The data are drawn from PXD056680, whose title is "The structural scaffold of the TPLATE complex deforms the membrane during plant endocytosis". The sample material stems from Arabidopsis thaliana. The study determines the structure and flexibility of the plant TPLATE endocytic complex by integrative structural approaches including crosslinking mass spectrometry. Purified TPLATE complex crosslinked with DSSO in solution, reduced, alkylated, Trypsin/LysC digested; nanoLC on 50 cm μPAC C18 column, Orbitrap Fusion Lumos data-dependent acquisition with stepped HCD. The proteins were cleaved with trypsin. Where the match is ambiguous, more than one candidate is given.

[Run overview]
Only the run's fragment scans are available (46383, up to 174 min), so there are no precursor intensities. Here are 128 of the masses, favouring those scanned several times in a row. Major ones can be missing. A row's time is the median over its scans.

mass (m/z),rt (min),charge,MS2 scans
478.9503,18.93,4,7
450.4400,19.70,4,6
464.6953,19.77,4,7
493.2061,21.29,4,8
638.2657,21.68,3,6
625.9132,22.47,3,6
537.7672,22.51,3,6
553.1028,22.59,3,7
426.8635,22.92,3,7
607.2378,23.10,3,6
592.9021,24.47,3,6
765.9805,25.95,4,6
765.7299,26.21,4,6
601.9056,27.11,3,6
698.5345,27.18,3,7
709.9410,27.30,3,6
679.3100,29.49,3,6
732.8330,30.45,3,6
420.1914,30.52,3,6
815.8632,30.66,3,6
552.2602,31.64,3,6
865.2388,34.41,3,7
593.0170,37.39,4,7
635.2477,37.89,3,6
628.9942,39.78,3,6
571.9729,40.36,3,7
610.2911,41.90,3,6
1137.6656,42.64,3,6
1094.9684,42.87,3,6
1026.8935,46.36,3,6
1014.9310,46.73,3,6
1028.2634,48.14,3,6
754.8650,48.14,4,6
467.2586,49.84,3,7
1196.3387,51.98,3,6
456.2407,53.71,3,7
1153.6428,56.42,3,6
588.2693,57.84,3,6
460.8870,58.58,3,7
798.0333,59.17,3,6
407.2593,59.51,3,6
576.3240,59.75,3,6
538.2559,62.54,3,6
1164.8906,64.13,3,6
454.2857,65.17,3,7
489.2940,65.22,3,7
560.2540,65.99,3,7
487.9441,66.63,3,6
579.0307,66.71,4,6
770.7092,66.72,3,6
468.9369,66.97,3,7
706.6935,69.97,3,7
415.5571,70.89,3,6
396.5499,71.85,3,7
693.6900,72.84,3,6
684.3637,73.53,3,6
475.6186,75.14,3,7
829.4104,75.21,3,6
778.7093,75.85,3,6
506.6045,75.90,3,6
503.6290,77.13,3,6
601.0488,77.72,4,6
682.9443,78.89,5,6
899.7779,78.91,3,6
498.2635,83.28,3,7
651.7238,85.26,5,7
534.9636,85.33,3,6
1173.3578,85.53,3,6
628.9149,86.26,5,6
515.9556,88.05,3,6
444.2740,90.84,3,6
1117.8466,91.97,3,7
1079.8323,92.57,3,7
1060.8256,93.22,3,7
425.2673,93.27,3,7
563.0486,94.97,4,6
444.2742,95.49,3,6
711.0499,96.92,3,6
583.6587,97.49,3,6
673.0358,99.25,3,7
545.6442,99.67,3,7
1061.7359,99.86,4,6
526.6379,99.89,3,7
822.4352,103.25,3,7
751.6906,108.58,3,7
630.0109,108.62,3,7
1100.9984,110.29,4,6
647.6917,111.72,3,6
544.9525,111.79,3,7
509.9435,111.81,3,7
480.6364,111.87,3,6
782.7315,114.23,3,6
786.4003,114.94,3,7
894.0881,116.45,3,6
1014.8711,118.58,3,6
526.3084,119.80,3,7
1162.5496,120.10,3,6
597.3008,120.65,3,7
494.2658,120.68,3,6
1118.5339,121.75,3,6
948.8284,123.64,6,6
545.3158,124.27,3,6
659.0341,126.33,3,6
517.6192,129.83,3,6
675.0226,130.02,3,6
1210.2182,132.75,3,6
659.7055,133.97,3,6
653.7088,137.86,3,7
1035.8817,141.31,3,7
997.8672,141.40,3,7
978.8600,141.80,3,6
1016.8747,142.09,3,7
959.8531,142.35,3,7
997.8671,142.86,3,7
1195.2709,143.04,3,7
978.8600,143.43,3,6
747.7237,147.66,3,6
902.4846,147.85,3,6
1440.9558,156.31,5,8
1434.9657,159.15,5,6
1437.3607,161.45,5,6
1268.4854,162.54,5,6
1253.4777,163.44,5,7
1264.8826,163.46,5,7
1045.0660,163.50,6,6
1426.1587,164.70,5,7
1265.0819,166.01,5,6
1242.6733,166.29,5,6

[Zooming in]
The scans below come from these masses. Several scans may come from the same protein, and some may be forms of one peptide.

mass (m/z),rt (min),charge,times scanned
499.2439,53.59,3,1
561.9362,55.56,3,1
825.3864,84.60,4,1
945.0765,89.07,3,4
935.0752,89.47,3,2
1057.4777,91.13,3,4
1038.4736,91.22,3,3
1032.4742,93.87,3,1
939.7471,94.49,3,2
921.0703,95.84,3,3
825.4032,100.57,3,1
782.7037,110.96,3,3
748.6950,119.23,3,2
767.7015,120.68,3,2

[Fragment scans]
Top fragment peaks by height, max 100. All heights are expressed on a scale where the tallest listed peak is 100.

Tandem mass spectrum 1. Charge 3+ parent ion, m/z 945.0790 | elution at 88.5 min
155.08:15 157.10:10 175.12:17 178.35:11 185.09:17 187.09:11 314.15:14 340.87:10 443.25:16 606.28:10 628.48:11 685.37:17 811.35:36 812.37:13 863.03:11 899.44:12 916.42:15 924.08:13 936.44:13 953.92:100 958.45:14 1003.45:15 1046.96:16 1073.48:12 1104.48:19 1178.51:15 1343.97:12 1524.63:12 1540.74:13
Plausible peptides:
* SPFM[Oxidation]FDSVPSTPAAH[Carbamidomethyl]DDFSNNSFSR (30%)
Labelled peaks:
a2: 157.10
y1: 175.12
b2: 185.09
b3-H2O: 314.15
y14^2: 811.35
y17^2: 953.92
y8: 958.45
y18^2: 1003.45
y19^2: 1046.96
y9: 1073.48
y20^2: 1104.48
y13: 1524.63

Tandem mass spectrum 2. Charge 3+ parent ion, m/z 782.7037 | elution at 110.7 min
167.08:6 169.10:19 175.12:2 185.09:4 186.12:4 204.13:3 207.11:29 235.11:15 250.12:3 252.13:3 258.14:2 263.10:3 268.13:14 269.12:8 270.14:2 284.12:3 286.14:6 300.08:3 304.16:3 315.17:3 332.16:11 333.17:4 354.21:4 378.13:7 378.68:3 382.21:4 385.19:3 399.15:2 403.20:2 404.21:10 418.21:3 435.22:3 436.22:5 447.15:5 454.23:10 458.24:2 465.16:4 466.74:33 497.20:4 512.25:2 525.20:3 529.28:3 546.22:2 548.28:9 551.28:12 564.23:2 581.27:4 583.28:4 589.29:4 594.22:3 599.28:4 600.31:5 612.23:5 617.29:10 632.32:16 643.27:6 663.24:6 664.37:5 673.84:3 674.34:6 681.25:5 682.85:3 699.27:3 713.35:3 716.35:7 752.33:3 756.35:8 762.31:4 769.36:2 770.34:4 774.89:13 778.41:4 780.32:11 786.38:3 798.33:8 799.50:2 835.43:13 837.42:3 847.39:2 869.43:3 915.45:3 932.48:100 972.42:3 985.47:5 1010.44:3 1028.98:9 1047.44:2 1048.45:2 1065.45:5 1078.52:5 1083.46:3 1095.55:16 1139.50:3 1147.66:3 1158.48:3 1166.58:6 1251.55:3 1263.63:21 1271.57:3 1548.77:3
Plausible peptides:
* SFFDDSVPSTPAYPGNLFAEK[Carbamidomethyl] (40%)
* SFFDDSVPSTPAYPGNLFAE[Carbamidomethyl]K (30%)
The doubt is over which residue is modified.
Labelled peaks (first sequence):
int. PS-H2O: 167.08
int. PA: 169.10
int. PS: 185.09
y1-H2O: 186.12
y1: 204.13
a2: 207.11
b2: 235.11
int. TPA-H2O: 252.13
int. FD: 263.10
int. PST-H2O: 268.13
int. PGN: 269.12
int. TPA: 270.14
int. PST: 286.14
y2-H2O: 315.17
int. PAY: 332.16
y2: 333.17
int. FDD: 378.13
int. PGNL: 382.21
y3: 404.21
int. PSTPA: 454.23
y8-NH3^2: 458.24
int. FDDS: 465.16
y8^2: 466.74
b4: 497.20
int. FFDD: 525.20
int. PGNLF: 529.28
y9^2: 548.28
y4: 551.28
b5-H2O: 594.22
b5: 612.23
int. PSTPAY: 617.29
y11^2: 632.32
y5: 664.37
y12-H2O^2: 673.84
b6-H2O: 681.25
y12^2: 682.85
b6: 699.27
a7: 770.34
y14^2: 774.89
y6: 778.41
b7-H2O: 780.32
b7: 798.33
y7: 835.43
y8-NH3: 915.45
y8: 932.48
b10-H2O: 1065.45
y9-NH3: 1078.52
b10: 1083.46
y9: 1095.55
y10: 1166.58
b12: 1251.55
y11: 1263.63
y14: 1548.77

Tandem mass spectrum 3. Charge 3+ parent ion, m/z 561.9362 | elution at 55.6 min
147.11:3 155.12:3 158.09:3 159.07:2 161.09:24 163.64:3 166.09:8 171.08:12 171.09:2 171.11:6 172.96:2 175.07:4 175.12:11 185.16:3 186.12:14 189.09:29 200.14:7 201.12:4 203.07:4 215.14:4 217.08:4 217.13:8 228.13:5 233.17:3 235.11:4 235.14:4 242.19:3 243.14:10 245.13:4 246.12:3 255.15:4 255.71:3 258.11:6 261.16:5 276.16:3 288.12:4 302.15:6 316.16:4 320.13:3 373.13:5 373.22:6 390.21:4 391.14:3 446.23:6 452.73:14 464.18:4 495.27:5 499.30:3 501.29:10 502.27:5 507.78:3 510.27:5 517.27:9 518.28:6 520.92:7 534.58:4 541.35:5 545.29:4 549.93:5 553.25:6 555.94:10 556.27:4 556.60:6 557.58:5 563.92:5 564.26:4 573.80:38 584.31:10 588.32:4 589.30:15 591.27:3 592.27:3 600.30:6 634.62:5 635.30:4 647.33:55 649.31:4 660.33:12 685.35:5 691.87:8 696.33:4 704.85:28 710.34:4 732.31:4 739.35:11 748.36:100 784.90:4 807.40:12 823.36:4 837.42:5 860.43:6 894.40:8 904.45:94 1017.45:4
Plausible peptides:
* STSDFGGKPFASETPR (99%)
Labelled peaks:
y1-NH3: 158.09
int. AS: 159.07
a2: 161.09
b2-H2O: 171.08
int. SD-CO: 175.07
y1: 175.12
int. GK: 186.12
b2: 189.09
int. SD: 203.07
int. SE: 217.08
int. PF-CO: 217.13
int. GGK: 243.14
int. PF: 245.13
y2-NH3: 255.15
b3-H2O: 258.11
int. ASE: 288.12
int. PFA: 316.16
b4-H2O: 373.13
y3: 373.22
int. FGGK: 390.21
b4: 391.14
y8^2: 452.73
y4: 502.27
y9-H2O^2: 507.78
y10^2: 545.29
p-H2O^3: 555.94
p-NH3^3: 556.27
p-NH3^3 iso1: 556.60
y11^2: 573.80
y5: 589.30
y12^2: 647.33
y6: 660.33
y13-NH3^2: 696.33
y13^2: 704.85
y14-H2O^2: 739.35
y14^2: 748.36
y7: 807.40
y8: 904.45

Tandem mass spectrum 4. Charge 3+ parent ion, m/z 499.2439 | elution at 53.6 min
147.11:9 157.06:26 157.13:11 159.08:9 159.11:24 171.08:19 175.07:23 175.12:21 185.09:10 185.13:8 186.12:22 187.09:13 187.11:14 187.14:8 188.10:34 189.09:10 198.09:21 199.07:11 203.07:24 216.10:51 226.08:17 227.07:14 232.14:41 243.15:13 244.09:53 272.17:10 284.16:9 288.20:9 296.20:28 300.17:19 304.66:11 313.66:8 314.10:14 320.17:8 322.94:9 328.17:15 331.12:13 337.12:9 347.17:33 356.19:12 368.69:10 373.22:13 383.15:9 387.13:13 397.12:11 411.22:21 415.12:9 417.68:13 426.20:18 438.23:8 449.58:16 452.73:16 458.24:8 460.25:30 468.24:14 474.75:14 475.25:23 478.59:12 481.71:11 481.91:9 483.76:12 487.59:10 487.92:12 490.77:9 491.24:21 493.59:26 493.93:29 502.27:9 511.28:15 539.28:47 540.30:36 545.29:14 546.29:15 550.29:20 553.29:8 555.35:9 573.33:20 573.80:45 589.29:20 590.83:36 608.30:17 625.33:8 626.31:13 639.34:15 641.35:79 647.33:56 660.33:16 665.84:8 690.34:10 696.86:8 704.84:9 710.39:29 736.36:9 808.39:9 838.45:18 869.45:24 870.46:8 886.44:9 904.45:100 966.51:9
Against scan 3, this peptide measures about 188.08 Da lighter. Recurring here: that scan's y5, y6, y8, y8^2, y10^2, y11^2, y12^2 and y13^2. Moved by the same mass: scan 3's b4 to 203.07 (b2 here).
Plausible peptides:
* SDFGGKPFASETPR (99%)
Labelled peaks:
a2: 175.07
y1: 175.12
b2: 203.07
int. GGK: 243.15
y2: 272.17
y3-NH3: 356.19
y3: 373.22
y8^2: 452.73
y4: 502.27
y10^2: 545.29
y11^2: 573.80
y5: 589.29
y12^2: 647.33
y6: 660.33
y13^2: 704.84
y8-H2O: 886.44
y8: 904.45

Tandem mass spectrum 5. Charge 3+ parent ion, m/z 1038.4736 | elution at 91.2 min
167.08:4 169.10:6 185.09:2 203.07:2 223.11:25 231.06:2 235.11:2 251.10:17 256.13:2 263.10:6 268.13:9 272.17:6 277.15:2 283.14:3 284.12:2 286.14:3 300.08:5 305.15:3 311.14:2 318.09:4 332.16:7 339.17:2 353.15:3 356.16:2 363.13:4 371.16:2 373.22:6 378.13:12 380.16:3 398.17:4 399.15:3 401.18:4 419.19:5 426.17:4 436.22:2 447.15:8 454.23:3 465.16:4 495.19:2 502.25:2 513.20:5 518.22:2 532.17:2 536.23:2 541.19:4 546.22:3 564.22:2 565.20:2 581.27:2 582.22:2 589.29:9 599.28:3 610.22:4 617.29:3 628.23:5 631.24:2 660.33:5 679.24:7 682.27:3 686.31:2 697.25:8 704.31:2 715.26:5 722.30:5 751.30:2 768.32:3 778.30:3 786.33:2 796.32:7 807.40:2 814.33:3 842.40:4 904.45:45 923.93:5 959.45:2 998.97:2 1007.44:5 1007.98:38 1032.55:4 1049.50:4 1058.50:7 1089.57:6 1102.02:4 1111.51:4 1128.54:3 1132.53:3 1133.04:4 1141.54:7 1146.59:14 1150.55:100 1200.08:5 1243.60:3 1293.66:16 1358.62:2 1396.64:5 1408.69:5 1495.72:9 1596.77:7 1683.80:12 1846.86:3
Against scan 3, this peptide measures about 1429.61 Da heavier. The peaks in common include scan 3's y3, y5, y6, y7 and y8.
Plausible peptides:
* SYFDDSVPSTPAYSTSDFGGKPFASETPR (99%)
Labelled peaks:
int. PS-H2O: 167.08
int. PA: 169.10
int. PS: 185.09
int. DS: 203.07
a2: 223.11
int. DD: 231.06
int. AY: 235.11
b2: 251.10
int. FD: 263.10
int. PST-H2O: 268.13
y2: 272.17
int. YF-CO: 283.14
int. PST: 286.14
int. DDS-H2O: 300.08
int. YF: 311.14
int. DDS: 318.09
int. PAY: 332.16
y3: 373.22
int. FDD: 378.13
b3-H2O: 380.16
b3: 398.17
int. PAYS: 419.19
int. YFD: 426.17
int. PSTPA: 454.23
int. FDDS: 465.16
b4-H2O: 495.19
b4: 513.20
int. YFDD: 541.19
y5: 589.29
b5-H2O: 610.22
int. PSTPAY: 617.29
b5: 628.23
y6: 660.33
b6-H2O: 697.25
b6: 715.26
a7: 786.33
b7-H2O: 796.32
y7: 807.40
b7: 814.33
y16^2: 842.40
y8: 904.45
y17^2: 923.93
y18^2: 959.45
y19-H2O^2: 998.97
y19^2: 1007.98
y9: 1032.55
y20-H2O^2: 1049.50
y20^2: 1058.50
y10: 1089.57
y21^2: 1102.02
y22-H2O^2: 1141.54
y11: 1146.59
y22^2: 1150.55
y23^2: 1200.08
y24^2: 1243.60
y12: 1293.66
y26^2: 1358.62
y13: 1408.69
y14: 1495.72
y15: 1596.77
y16: 1683.80
y17: 1846.86

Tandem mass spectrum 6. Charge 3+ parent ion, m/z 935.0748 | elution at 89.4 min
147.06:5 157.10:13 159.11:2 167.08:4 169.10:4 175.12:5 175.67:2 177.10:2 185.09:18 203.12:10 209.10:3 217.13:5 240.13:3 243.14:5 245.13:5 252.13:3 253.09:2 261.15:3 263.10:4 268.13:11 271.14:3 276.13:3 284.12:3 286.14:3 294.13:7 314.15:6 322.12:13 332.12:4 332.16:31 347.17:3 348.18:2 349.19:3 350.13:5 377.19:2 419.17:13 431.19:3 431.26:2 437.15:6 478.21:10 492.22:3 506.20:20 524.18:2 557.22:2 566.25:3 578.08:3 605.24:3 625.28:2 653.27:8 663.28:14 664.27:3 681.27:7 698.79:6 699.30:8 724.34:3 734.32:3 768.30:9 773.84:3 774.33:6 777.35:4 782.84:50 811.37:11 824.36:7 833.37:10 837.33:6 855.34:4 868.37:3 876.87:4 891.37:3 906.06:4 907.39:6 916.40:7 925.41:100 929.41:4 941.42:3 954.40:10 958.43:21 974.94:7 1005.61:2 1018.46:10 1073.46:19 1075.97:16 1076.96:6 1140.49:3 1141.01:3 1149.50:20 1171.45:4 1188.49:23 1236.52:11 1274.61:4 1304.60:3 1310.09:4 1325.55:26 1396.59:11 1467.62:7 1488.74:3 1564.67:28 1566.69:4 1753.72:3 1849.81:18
Plausible peptides: no reliable match

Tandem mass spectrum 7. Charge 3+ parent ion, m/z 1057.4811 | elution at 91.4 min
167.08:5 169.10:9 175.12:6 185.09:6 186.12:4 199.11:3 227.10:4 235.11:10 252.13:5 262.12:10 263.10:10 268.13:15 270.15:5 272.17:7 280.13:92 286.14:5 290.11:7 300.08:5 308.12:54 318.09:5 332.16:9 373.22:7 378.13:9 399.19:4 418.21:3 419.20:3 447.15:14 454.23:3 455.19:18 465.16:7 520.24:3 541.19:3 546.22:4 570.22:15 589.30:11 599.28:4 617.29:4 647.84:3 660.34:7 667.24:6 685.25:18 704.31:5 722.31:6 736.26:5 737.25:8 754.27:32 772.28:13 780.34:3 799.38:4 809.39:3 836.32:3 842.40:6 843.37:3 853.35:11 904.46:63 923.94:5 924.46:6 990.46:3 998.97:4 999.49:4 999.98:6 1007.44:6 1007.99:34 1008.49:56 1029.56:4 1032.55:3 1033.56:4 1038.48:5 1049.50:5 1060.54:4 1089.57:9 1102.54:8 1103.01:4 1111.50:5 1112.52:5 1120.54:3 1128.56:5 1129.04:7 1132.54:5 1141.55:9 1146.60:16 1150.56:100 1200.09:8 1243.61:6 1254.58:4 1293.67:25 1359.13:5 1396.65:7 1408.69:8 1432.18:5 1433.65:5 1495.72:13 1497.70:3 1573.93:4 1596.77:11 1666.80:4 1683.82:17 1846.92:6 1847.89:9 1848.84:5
Compared with scan 5, this peptide measures about 57.02 Da heavier. Recurring here: scan 5's y15, y16, y16^2, y17^2, y19^2, y22^2, y23^2 and y24^2. Shifted by that mass: scan 5's b2 to 308.12, b3 to 455.19, b4 to 570.22, b5 to 685.25, b6 to 772.28.
Plausible peptides:
* [Carbamidomethyl]-SYFDDSVPSTPAYSTSDFGGKPFASETPR (75%)
Labelled peaks:
int. PS-H2O: 167.08
int. PA: 169.10
y1: 175.12
int. PS: 185.09
int. GK: 186.12
int. AY: 235.11
int. TPA-H2O: 252.13
int. FGG: 262.12
int. FD: 263.10
int. PST-H2O: 268.13
int. TPA: 270.15
y2: 272.17
a2: 280.13
int. PST: 286.14
b2-H2O: 290.11
int. DDS-H2O: 300.08
b2: 308.12
int. DDS: 318.09
int. PAY: 332.16
y3: 373.22
int. FDD: 378.13
b3: 455.19
int. FDDS: 465.16
int. PAYST: 520.24
b4: 570.22
y5: 589.30
int. PSTPAY: 617.29
y6: 660.34
b5-H2O: 667.24
b5: 685.25
b6-H2O: 754.27
b6: 772.28
y16^2: 842.40
b7-H2O: 853.35
y8: 904.46
y17^2: 923.94
y19-H2O^2: 998.97
y19-NH3^2: 999.49
y19-NH3^2 iso1: 999.98
y19^2: 1007.99
y19^2 iso1: 1008.49
y9: 1032.55
y20-H2O^2: 1049.50
y10: 1089.57
y22-H2O^2: 1141.55
y11: 1146.60
y22^2: 1150.56
y23^2: 1200.09
y24^2: 1243.61
y12: 1293.67
y13: 1408.69
y27^2: 1432.18
y14: 1495.72
y15: 1596.77
y16-NH3: 1666.80
y16: 1683.82

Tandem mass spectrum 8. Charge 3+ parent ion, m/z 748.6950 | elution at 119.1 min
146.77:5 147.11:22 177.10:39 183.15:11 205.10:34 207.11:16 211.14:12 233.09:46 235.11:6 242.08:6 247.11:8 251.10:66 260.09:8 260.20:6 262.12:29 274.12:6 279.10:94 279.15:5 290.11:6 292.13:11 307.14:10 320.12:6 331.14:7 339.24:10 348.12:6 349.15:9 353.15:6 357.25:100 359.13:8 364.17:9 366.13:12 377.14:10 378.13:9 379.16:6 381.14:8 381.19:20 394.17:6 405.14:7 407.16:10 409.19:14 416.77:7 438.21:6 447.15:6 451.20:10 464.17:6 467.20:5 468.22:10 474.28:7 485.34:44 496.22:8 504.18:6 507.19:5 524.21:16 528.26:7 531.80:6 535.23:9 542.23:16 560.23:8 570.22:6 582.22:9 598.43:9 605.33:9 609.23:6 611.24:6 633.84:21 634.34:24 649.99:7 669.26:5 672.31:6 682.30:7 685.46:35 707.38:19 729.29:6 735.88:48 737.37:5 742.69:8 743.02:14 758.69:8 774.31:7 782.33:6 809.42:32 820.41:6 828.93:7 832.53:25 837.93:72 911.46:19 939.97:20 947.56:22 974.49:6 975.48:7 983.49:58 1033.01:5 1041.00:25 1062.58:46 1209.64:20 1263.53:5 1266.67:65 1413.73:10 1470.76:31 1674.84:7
Plausible peptides:
* YDSGFGFGFGFDDFSIKPIK (99%)
Labelled peaks:
y1: 147.11
int. GF-CO: 177.10
int. PI-CO: 183.15
int. GF: 205.10
int. FS-CO: 207.11
int. PI: 211.14
int. FS: 235.11
int. DSG-H2O: 242.08
a2: 251.10
int. DSG: 260.09
y2: 260.20
int. GFG: 262.12
int. SGF-H2O: 274.12
b2: 279.10
int. SGF: 292.13
int. GFD: 320.12
y3-H2O: 339.24
b3-H2O: 348.12
int. SGFG: 349.15
y3: 357.25
b3: 366.13
int. FDD: 378.13
b4-H2O: 405.14
int. DSGF: 407.16
int. GFGF: 409.19
y7^2: 416.77
y8^2: 474.28
y4: 485.34
y9^2: 531.80
a5: 542.23
b5: 570.22
y5: 598.43
y10^2: 605.33
b6-H2O: 609.23
y11^2: 633.84
y11^2 iso1: 634.34
y6: 685.46
y12^2: 707.38
y13^2: 735.88
p-H2O^3: 742.69
p-NH3^3: 743.02
b7: 774.31
y14^2: 809.42
y15-H2O^2: 828.93
y7: 832.53
y15^2: 837.93
y16^2: 911.46
y17^2: 939.97
y8: 947.56
y18-H2O^2: 974.49
y18^2: 983.49
y19^2: 1041.00
y9: 1062.58
y10: 1209.64
y11: 1266.67
y12: 1413.73
y13: 1470.76
y15: 1674.84

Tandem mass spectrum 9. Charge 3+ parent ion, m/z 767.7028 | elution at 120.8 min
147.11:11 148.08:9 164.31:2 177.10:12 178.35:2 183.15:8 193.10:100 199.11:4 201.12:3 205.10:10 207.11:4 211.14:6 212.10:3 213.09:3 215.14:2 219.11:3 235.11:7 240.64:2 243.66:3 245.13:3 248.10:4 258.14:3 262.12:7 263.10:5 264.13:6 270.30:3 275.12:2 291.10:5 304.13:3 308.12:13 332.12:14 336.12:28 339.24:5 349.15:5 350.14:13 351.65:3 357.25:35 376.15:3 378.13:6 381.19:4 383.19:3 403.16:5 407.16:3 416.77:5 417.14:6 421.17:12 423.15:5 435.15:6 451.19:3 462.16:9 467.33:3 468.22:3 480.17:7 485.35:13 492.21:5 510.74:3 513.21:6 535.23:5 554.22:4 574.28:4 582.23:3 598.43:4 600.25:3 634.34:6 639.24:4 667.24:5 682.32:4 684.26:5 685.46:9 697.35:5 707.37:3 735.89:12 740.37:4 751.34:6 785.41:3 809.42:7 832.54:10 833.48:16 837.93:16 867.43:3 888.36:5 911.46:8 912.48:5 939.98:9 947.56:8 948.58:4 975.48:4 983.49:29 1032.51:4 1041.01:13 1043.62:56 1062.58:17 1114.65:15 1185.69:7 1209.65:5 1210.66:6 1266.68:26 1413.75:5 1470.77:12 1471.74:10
Against scan 8, this peptide measures about 57.02 Da heavier. The peaks in common include that scan's y13, y13^2, y14^2, y15^2, y16^2, y17^2, y18^2 and y19^2. Moved by the same mass: scan 8's b2 to 336.12, b3 to 423.15.
Plausible peptides:
* [Carbamidomethyl]-YDSGFGFGFGFDDFSIKPIK (80%)
Labelled peaks:
y1: 147.11
int. GF-CO: 177.10
int. PI-CO: 183.15
a1: 193.10
int. SI: 201.12
int. GF: 205.10
int. FS-CO: 207.11
int. PI: 211.14
int. FS: 235.11
int. GFG: 262.12
int. FD: 263.10
a2: 308.12
int. DFS-H2O: 332.12
b2: 336.12
y3-H2O: 339.24
int. SGFG: 349.15
int. DFS: 350.14
y3: 357.25
int. FDD: 378.13
int. DSGF: 407.16
y7^2: 416.77
b3: 423.15
int. GFDD: 435.15
b4-H2O: 462.16
y4-H2O: 467.33
b4: 480.17
y4: 485.35
y5: 598.43
b6: 684.26
y6: 685.46
y12^2: 707.37
y13^2: 735.89
y14^2: 809.42
y7: 832.54
y15^2: 837.93
b8: 888.36
y16^2: 911.46
y17^2: 939.98
y8: 947.56
y18^2: 983.49
y19^2: 1041.01
y9: 1062.58
y10: 1209.65
y10 iso1: 1210.66
y11: 1266.68
y12: 1413.75
y13: 1470.77

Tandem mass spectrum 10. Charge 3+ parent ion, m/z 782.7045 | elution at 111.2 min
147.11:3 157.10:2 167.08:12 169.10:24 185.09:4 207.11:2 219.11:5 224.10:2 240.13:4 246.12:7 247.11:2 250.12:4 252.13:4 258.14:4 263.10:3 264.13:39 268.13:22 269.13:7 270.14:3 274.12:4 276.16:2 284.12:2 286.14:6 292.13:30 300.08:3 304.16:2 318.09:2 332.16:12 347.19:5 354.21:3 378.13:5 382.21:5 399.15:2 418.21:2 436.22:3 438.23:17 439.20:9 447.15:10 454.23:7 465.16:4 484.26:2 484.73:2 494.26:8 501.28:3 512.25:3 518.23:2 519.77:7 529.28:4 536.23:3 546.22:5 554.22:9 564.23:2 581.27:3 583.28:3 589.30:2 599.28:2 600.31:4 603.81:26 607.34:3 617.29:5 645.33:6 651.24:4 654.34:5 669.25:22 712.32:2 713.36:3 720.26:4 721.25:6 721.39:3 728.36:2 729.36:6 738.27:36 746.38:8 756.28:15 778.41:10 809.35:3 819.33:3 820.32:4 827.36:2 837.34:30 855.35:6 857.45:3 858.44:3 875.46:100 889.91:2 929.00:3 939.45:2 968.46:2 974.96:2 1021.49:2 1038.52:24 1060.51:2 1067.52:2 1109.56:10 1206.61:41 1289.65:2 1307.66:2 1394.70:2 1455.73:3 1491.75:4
Plausible peptides:
* [Carbamidomethyl]-SFFDDSVPSTPAYPGNLFAEK (75%)
Labelled peaks:
y1: 147.11
int. PS-CO: 157.10
int. PS-H2O: 167.08
int. PA: 169.10
int. PS: 185.09
int. FA: 219.11
int. TPA-H2O: 252.13
y2-H2O: 258.14
int. FD: 263.10
a2: 264.13
int. PST-H2O: 268.13
int. PGN: 269.13
int. TPA: 270.14
b2-H2O: 274.12
y2: 276.16
int. PST: 286.14
b2: 292.13
int. DDS-H2O: 300.08
int. DDS: 318.09
int. PAY: 332.16
y3: 347.19
int. FDD: 378.13
int. PGNL: 382.21
y8^2: 438.23
b3: 439.20
int. PSTPA: 454.23
int. FDDS: 465.16
y4: 494.26
y9^2: 519.77
int. PGNLF: 529.28
b4: 554.22
y11^2: 603.81
y5: 607.34
int. PSTPAY: 617.29
y12-H2O^2: 645.33
b5-H2O: 651.24
y12^2: 654.34
b5: 669.25
y6: 721.39
b6-H2O: 738.27
y14^2: 746.38
b6: 756.28
y7: 778.41
a7: 827.36
b7-H2O: 837.34
b7: 855.35
y8-H2O: 857.45
y8-NH3: 858.44
y8: 875.46
y9-NH3: 1021.49
y9: 1038.52
y10: 1109.56
y11: 1206.61
y12-H2O: 1289.65
y12: 1307.66
y13: 1394.70
y14: 1491.75

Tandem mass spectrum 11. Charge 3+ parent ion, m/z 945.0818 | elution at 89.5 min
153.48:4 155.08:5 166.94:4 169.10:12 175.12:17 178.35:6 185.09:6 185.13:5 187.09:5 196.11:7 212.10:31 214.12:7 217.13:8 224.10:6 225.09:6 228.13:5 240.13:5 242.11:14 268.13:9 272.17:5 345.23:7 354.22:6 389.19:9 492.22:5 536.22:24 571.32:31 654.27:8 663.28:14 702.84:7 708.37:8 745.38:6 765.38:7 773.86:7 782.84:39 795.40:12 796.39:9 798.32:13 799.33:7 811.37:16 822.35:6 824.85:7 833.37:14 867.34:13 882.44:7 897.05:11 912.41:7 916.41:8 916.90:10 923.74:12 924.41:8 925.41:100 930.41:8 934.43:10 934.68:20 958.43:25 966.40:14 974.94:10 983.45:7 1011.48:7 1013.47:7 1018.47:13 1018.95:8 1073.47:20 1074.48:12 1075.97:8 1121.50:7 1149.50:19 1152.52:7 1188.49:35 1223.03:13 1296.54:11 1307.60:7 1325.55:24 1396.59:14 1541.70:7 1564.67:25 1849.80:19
Plausible peptides:
* [Carbamidomethyl]-SPFM[Oxidation]FDSVPSTPAAHDDFSNNSFSR (75%)
Labelled peaks:
int. PA: 169.10
y1: 175.12
int. PS: 185.09
y3-H2O^2: 196.11
a2: 214.12
b2-H2O: 224.10
int. PAA: 240.13
b2: 242.11
b3: 389.19
int. PAAHD: 492.22
b4: 536.22
y11-H2O^2: 654.27
y11^2: 663.28
y14^2: 782.84
b6: 798.32
y7: 811.37
y15-NH3^2: 824.85
y15^2: 833.37
b7-H2O: 867.34
y17-H2O^2: 916.41
y17-NH3^2: 916.90
y17^2: 925.41
y8: 958.43
b8-H2O: 966.40
y18^2: 974.94
y19^2: 1018.47
y9: 1073.47
y20^2: 1075.97
y21^2: 1149.50
y10: 1188.49
y22^2: 1223.03
y23^2: 1296.54
y11: 1325.55
y12: 1396.59
y14: 1564.67
y17: 1849.80

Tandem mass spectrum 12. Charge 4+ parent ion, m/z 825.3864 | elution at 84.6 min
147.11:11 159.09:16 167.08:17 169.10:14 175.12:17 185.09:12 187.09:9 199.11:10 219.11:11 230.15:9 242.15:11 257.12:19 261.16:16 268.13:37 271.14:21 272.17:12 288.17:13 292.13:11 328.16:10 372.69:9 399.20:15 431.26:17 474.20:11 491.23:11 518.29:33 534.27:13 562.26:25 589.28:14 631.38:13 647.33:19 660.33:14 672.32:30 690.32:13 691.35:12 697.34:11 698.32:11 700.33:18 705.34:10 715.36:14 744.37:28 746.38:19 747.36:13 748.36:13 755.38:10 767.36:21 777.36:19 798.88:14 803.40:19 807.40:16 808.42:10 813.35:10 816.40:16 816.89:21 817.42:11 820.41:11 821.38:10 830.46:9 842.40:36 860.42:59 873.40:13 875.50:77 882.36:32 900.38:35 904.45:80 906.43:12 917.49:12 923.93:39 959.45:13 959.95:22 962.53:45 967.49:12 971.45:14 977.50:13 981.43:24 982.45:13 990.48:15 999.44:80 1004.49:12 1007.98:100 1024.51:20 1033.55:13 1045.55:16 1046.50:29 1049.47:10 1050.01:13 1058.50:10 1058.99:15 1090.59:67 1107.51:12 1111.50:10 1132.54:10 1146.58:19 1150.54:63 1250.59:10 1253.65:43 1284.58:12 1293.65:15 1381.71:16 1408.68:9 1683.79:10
Plausible peptides:
* KSYFD[Carbamidomethyl]DSVPSTPAYSTSDFGGKPFASETPR (30%)
* [Carbamidomethyl]-KSYFDDSVPSTPAYSTSDFGGKPFASETPR (20%)
* K[Carbamidomethyl]SYFDDSVPSTPAYSTSDFGGKPFASETPR (10%)
The doubt is over which residue is modified.
Labelled peaks (first sequence):
y1: 175.12
b2-NH3: 199.11
y2: 272.17
b8-H2O^2: 491.23
y5: 589.28
y12^2: 647.33
y6: 660.33
y19^3: 672.32
b5: 698.32
y14^2: 748.36
y22^3: 767.36
y15^2: 798.88
y7: 807.40
b6: 813.35
y16^2: 842.40
b7-H2O: 882.36
b7: 900.38
y8: 904.45
y17^2: 923.93
y18^2: 959.45
y18^2 iso1: 959.95
a8: 971.45
b8-H2O: 981.43
b8: 999.44
y19^2: 1007.98
y20-NH3^2: 1050.01
y20^2: 1058.50
y20^2 iso1: 1058.99
y11: 1146.58
y22^2: 1150.54
b11: 1284.58
y12: 1293.65
y13: 1408.68
y16: 1683.79

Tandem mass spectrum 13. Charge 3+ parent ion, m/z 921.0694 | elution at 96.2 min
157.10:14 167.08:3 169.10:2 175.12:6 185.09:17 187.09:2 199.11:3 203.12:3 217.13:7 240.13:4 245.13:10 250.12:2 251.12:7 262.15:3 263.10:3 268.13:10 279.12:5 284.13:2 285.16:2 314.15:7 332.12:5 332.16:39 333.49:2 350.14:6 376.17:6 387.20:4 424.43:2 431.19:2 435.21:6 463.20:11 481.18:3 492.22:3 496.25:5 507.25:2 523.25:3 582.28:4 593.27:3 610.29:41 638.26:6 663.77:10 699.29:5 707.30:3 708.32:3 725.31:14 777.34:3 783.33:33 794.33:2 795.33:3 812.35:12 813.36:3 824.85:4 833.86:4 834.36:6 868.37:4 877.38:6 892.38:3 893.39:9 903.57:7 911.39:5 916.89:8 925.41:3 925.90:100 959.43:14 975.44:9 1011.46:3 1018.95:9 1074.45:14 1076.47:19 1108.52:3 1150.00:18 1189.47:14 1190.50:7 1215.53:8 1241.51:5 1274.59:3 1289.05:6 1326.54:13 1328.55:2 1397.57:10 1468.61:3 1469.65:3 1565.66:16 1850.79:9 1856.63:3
Plausible peptides:
* SPFMFDSVPSTPAAHDDFSN[Deamidated]NSFSR (95%)
Labelled peaks:
a2: 157.10
b2-H2O: 167.08
int. PA: 169.10
y1: 175.12
b2: 185.09
int. TP: 199.11
int. PAA: 240.13
y2-NH3: 245.13
int. FM-CO: 251.12
y2: 262.15
int. FD: 263.10
int. FM: 279.12
b3-H2O: 314.15
int. FDS-H2O: 332.12
b3: 332.16
int. FDS: 350.14
int. PFM: 376.17
a4: 435.21
b4: 463.20
int. MFDS: 481.18
int. PAAHD: 492.22
y4: 496.25
y5-NH3: 593.27
y5: 610.29
int. PFMFD: 638.26
y11^2: 663.77
y12^2: 699.29
b6-H2O: 707.30
b6: 725.31
y14^2: 783.33
b7-H2O: 794.33
y7-NH3: 795.33
y7: 812.35
y15-H2O^2: 824.85
y15^2: 833.86
y15^2 iso1: 834.36
y16-H2O^2: 868.37
y16^2: 877.38
b8-H2O: 893.39
b8: 911.39
y17-H2O^2: 916.89
y17^2: 925.90
y8: 959.43
b18^2: 975.44
b19^2: 1018.95
y9: 1074.45
b20^2: 1076.47
y21^2: 1150.00
y10: 1189.47
y22^2: 1215.53
b23-H2O^2: 1241.51
y23^2: 1289.05
y11: 1326.54
y24-H2O^2: 1328.55
y12: 1397.57
y13: 1468.61
y14: 1565.66
y17: 1850.79

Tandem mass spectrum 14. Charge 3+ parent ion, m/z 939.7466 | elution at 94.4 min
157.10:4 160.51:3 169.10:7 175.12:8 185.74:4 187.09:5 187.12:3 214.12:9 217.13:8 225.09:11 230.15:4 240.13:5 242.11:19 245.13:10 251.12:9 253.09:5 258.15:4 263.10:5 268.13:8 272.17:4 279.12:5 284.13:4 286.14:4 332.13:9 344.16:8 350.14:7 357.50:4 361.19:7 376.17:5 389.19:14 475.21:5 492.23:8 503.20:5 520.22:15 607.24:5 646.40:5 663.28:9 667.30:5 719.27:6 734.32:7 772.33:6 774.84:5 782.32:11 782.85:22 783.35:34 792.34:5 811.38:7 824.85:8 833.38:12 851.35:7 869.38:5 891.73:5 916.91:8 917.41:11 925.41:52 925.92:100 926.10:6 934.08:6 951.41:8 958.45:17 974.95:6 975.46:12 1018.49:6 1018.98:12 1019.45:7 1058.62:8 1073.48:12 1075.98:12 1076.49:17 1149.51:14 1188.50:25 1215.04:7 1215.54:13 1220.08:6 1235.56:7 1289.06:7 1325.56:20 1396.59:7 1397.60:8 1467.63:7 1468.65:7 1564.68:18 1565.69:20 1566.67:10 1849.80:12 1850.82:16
Plausible peptides:
* [Carbamidomethyl]-SPFMFDSVPSTPAAHDDFSNNSFSR (70%)
Labelled peaks:
int. PA: 169.10
y1: 175.12
a2: 214.12
int. PAA: 240.13
b2: 242.11
y2-NH3: 245.13
int. FM-CO: 251.12
int. HD: 253.09
int. FD: 263.10
int. PST-H2O: 268.13
int. FM: 279.12
int. PST: 286.14
int. FDS-H2O: 332.13
int. FDS: 350.14
a3: 361.19
int. PFM: 376.17
b3: 389.19
a4: 492.23
b4: 520.22
y11^2: 663.28
b5: 667.30
y13^2: 734.32
b6: 782.32
y14^2: 782.85
y14^2 iso1: 783.35
y7: 811.38
y15-NH3^2: 824.85
y15^2: 833.38
b7-H2O: 851.35
y24^3: 891.73
y17-NH3^2: 916.91
y17-NH3^2 iso1: 917.41
y17^2: 925.41
y17^2 iso1: 925.92
p-NH3^3: 934.08
y8: 958.45
y18^2: 974.95
y9: 1073.48
y20^2: 1075.98
y20^2 iso1: 1076.49
y21^2: 1149.51
y10: 1188.50
y22^2: 1215.04
y22^2 iso1: 1215.54
b11-H2O: 1235.56
y11: 1325.56
y12: 1396.59
y12 iso1: 1397.60
y13: 1467.63
y14: 1564.68
y14 iso1: 1565.69
y17: 1849.80

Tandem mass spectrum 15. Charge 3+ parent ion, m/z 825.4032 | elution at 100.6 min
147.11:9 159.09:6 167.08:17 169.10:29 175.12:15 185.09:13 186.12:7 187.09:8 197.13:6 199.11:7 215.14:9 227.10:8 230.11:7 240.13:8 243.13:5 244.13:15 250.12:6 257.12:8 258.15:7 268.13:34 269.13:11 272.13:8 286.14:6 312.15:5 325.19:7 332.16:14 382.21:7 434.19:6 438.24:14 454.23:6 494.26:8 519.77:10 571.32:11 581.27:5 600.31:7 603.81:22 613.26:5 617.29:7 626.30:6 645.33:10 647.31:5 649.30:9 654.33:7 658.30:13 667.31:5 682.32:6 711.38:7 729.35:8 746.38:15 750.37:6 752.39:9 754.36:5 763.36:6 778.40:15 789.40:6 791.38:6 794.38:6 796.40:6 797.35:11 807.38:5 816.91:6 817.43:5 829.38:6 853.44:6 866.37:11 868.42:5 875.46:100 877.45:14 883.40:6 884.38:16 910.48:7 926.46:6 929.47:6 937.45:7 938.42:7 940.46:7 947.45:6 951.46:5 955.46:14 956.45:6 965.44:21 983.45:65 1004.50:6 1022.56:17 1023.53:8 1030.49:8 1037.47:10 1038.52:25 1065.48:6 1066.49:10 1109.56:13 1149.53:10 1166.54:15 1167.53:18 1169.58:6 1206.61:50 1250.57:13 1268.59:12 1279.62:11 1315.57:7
Plausible peptides:
* K[Carbamidomethyl]SFFDDSVPSTPAYPGNLFAEK (60%)
* [Carbamidomethyl]-KSFFDDSVPSTPAYPGNLFAEK (20%)
* KSFFD[Carbamidomethyl]DSVPSTPAYPGNLFAEK (5%)
The doubt is over which residue is modified.
Labelled peaks (first sequence):
y1: 147.11
int. PS-H2O: 167.08
int. PA: 169.10
int. PS: 185.09
int. VP: 197.13
int. TP: 199.11
y2-H2O: 258.15
int. PST-H2O: 268.13
int. PST: 286.14
int. PAY: 332.16
int. PGNL: 382.21
y8^2: 438.24
int. PSTPA: 454.23
y4: 494.26
y9^2: 519.77
int. PGNLFA: 600.31
y11^2: 603.81
int. PSTPAY: 617.29
y12-H2O^2: 645.33
y12^2: 654.33
b5: 682.32
y14^2: 746.38
y7: 778.40
b14-H2O^2: 791.38
b6: 797.35
b7-H2O: 866.37
b16-H2O^2: 868.42
y8: 875.46
b7: 884.38
b8-H2O: 965.44
b8: 983.45
y9: 1038.52
y10: 1109.56
b10-H2O: 1149.53
b10: 1167.53
y11: 1206.61
b11-H2O: 1250.57
b11: 1268.59

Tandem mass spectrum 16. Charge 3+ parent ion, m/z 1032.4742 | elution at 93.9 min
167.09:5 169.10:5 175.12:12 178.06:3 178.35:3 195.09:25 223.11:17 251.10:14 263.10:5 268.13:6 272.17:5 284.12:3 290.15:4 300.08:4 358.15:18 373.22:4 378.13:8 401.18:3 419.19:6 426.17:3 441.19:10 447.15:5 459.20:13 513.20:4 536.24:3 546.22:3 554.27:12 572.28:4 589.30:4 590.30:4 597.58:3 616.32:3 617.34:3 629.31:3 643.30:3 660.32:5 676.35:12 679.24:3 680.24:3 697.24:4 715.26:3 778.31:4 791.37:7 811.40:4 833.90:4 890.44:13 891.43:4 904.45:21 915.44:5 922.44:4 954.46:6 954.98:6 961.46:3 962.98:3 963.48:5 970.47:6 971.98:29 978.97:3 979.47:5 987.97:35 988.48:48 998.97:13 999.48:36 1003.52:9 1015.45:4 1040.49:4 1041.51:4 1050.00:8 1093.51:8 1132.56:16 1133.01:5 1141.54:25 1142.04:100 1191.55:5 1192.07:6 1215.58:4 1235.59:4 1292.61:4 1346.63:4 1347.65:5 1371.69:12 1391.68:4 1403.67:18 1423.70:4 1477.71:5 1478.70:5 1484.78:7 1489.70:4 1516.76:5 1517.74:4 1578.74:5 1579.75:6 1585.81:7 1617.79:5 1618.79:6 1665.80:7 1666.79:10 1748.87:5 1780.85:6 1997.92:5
Relative to scan 5, this peptide measures about 18.00 Da lighter. Shared peaks include that scan's b2, b4, b6, y2, y3, y5, y6 and y8. Shifted by that mass, divided by the ion's charge: that scan's y14 to 1477.71, y15 to 1578.74, y16 to 1665.80, y19^2 to 998.97, y22^2 to 1141.54.
Plausible peptides:
* SYFDDSVPSTPAYSTSD[Dehydrated]FGGKPFASETPR (60%)
* SYFDDSVPSTPAYSTS[Dehydrated]DFGGKPFASETPR (25%)
The doubt is over which residue is modified.
Labelled peaks (first sequence):
y1: 175.12
a2: 223.11
b2: 251.10
y2: 272.17
y3: 373.22
b4: 513.20
y5: 589.30
y6-NH3: 643.30
y6: 660.32
b6-H2O: 697.24
b6: 715.26
y8: 904.45
y19^2: 998.97
y20-H2O^2: 1040.49
y22-NH3^2: 1133.01
y22^2: 1141.54
y14: 1477.71
y14 iso1: 1478.70
y15: 1578.74
y15 iso1: 1579.75
y16: 1665.80

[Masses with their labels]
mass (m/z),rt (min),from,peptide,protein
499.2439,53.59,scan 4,SDFGGKPFASETPR,Calcium-binding EF hand family protein (A0A654ECX6)
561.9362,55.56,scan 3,STSDFGGKPFASETPR,Calcium-binding EF hand family protein (A0A654ECX6)
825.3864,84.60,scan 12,KSYFD[Carbamidomethyl]DSVPSTPAYSTSDFGGKPFASETPR (only a guess),"Calcium-binding EF hand family protein (A0A654ECX6), if the peptide is right"
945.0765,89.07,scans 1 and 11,[Carbamidomethyl]-SPFM[Oxidation]FDSVPSTPAAHDDFSNNSFSR (uncertain),"Calcium-binding EF hand family protein (A0A654ECX6), if the peptide is right"
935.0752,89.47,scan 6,unknown,-
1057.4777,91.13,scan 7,[Carbamidomethyl]-SYFDDSVPSTPAYSTSDFGGKPFASETPR (uncertain),"Calcium-binding EF hand family protein (A0A654ECX6), if the peptide is right"
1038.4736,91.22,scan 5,SYFDDSVPSTPAYSTSDFGGKPFASETPR,Calcium-binding EF hand family protein (A0A654ECX6)
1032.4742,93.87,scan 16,SYFDDSVPSTPAYSTSD[Dehydrated]FGGKPFASETPR (site uncertain),Calcium-binding EF hand family protein (A0A654ECX6)
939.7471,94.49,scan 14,[Carbamidomethyl]-SPFMFDSVPSTPAAHDDFSNNSFSR (uncertain),"Calcium-binding EF hand family protein (A0A654ECX6), if the peptide is right"
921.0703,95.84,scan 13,SPFMFDSVPSTPAAHDDFSN[Deamidated]NSFSR,Calcium-binding EF hand family protein (A0A654ECX6)
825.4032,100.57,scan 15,K[Carbamidomethyl]SFFDDSVPSTPAYPGNLFAEK (site uncertain),Calcium-binding EF hand family protein (A0A654ECX6)
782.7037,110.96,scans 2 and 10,[Carbamidomethyl]-SFFDDSVPSTPAYPGNLFAEK (uncertain),"Calcium-binding EF hand family protein (A0A654ECX6), if the peptide is right"
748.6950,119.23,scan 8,YDSGFGFGFGFDDFSIKPIK,Calcium-binding EF hand family protein (A0A654ECX6)
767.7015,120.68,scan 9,[Carbamidomethyl]-YDSGFGFGFGFDDFSIKPIK (uncertain),"Calcium-binding EF hand family protein (A0A654ECX6), if the peptide is right"

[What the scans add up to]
- Scans 3, 4, 5, 8, 13, 15 and 16: 6 peptides of Calcium-binding EF hand family protein (AN1_LOCUS2300, A0A654ECX6). These scans cover residues 949-968, 1026-1047, 1071-1099 and 1108-1132 of its 1248 residues. Scans 1, 2, 7, 9, 10, 11, 12 and 14 may belong here too.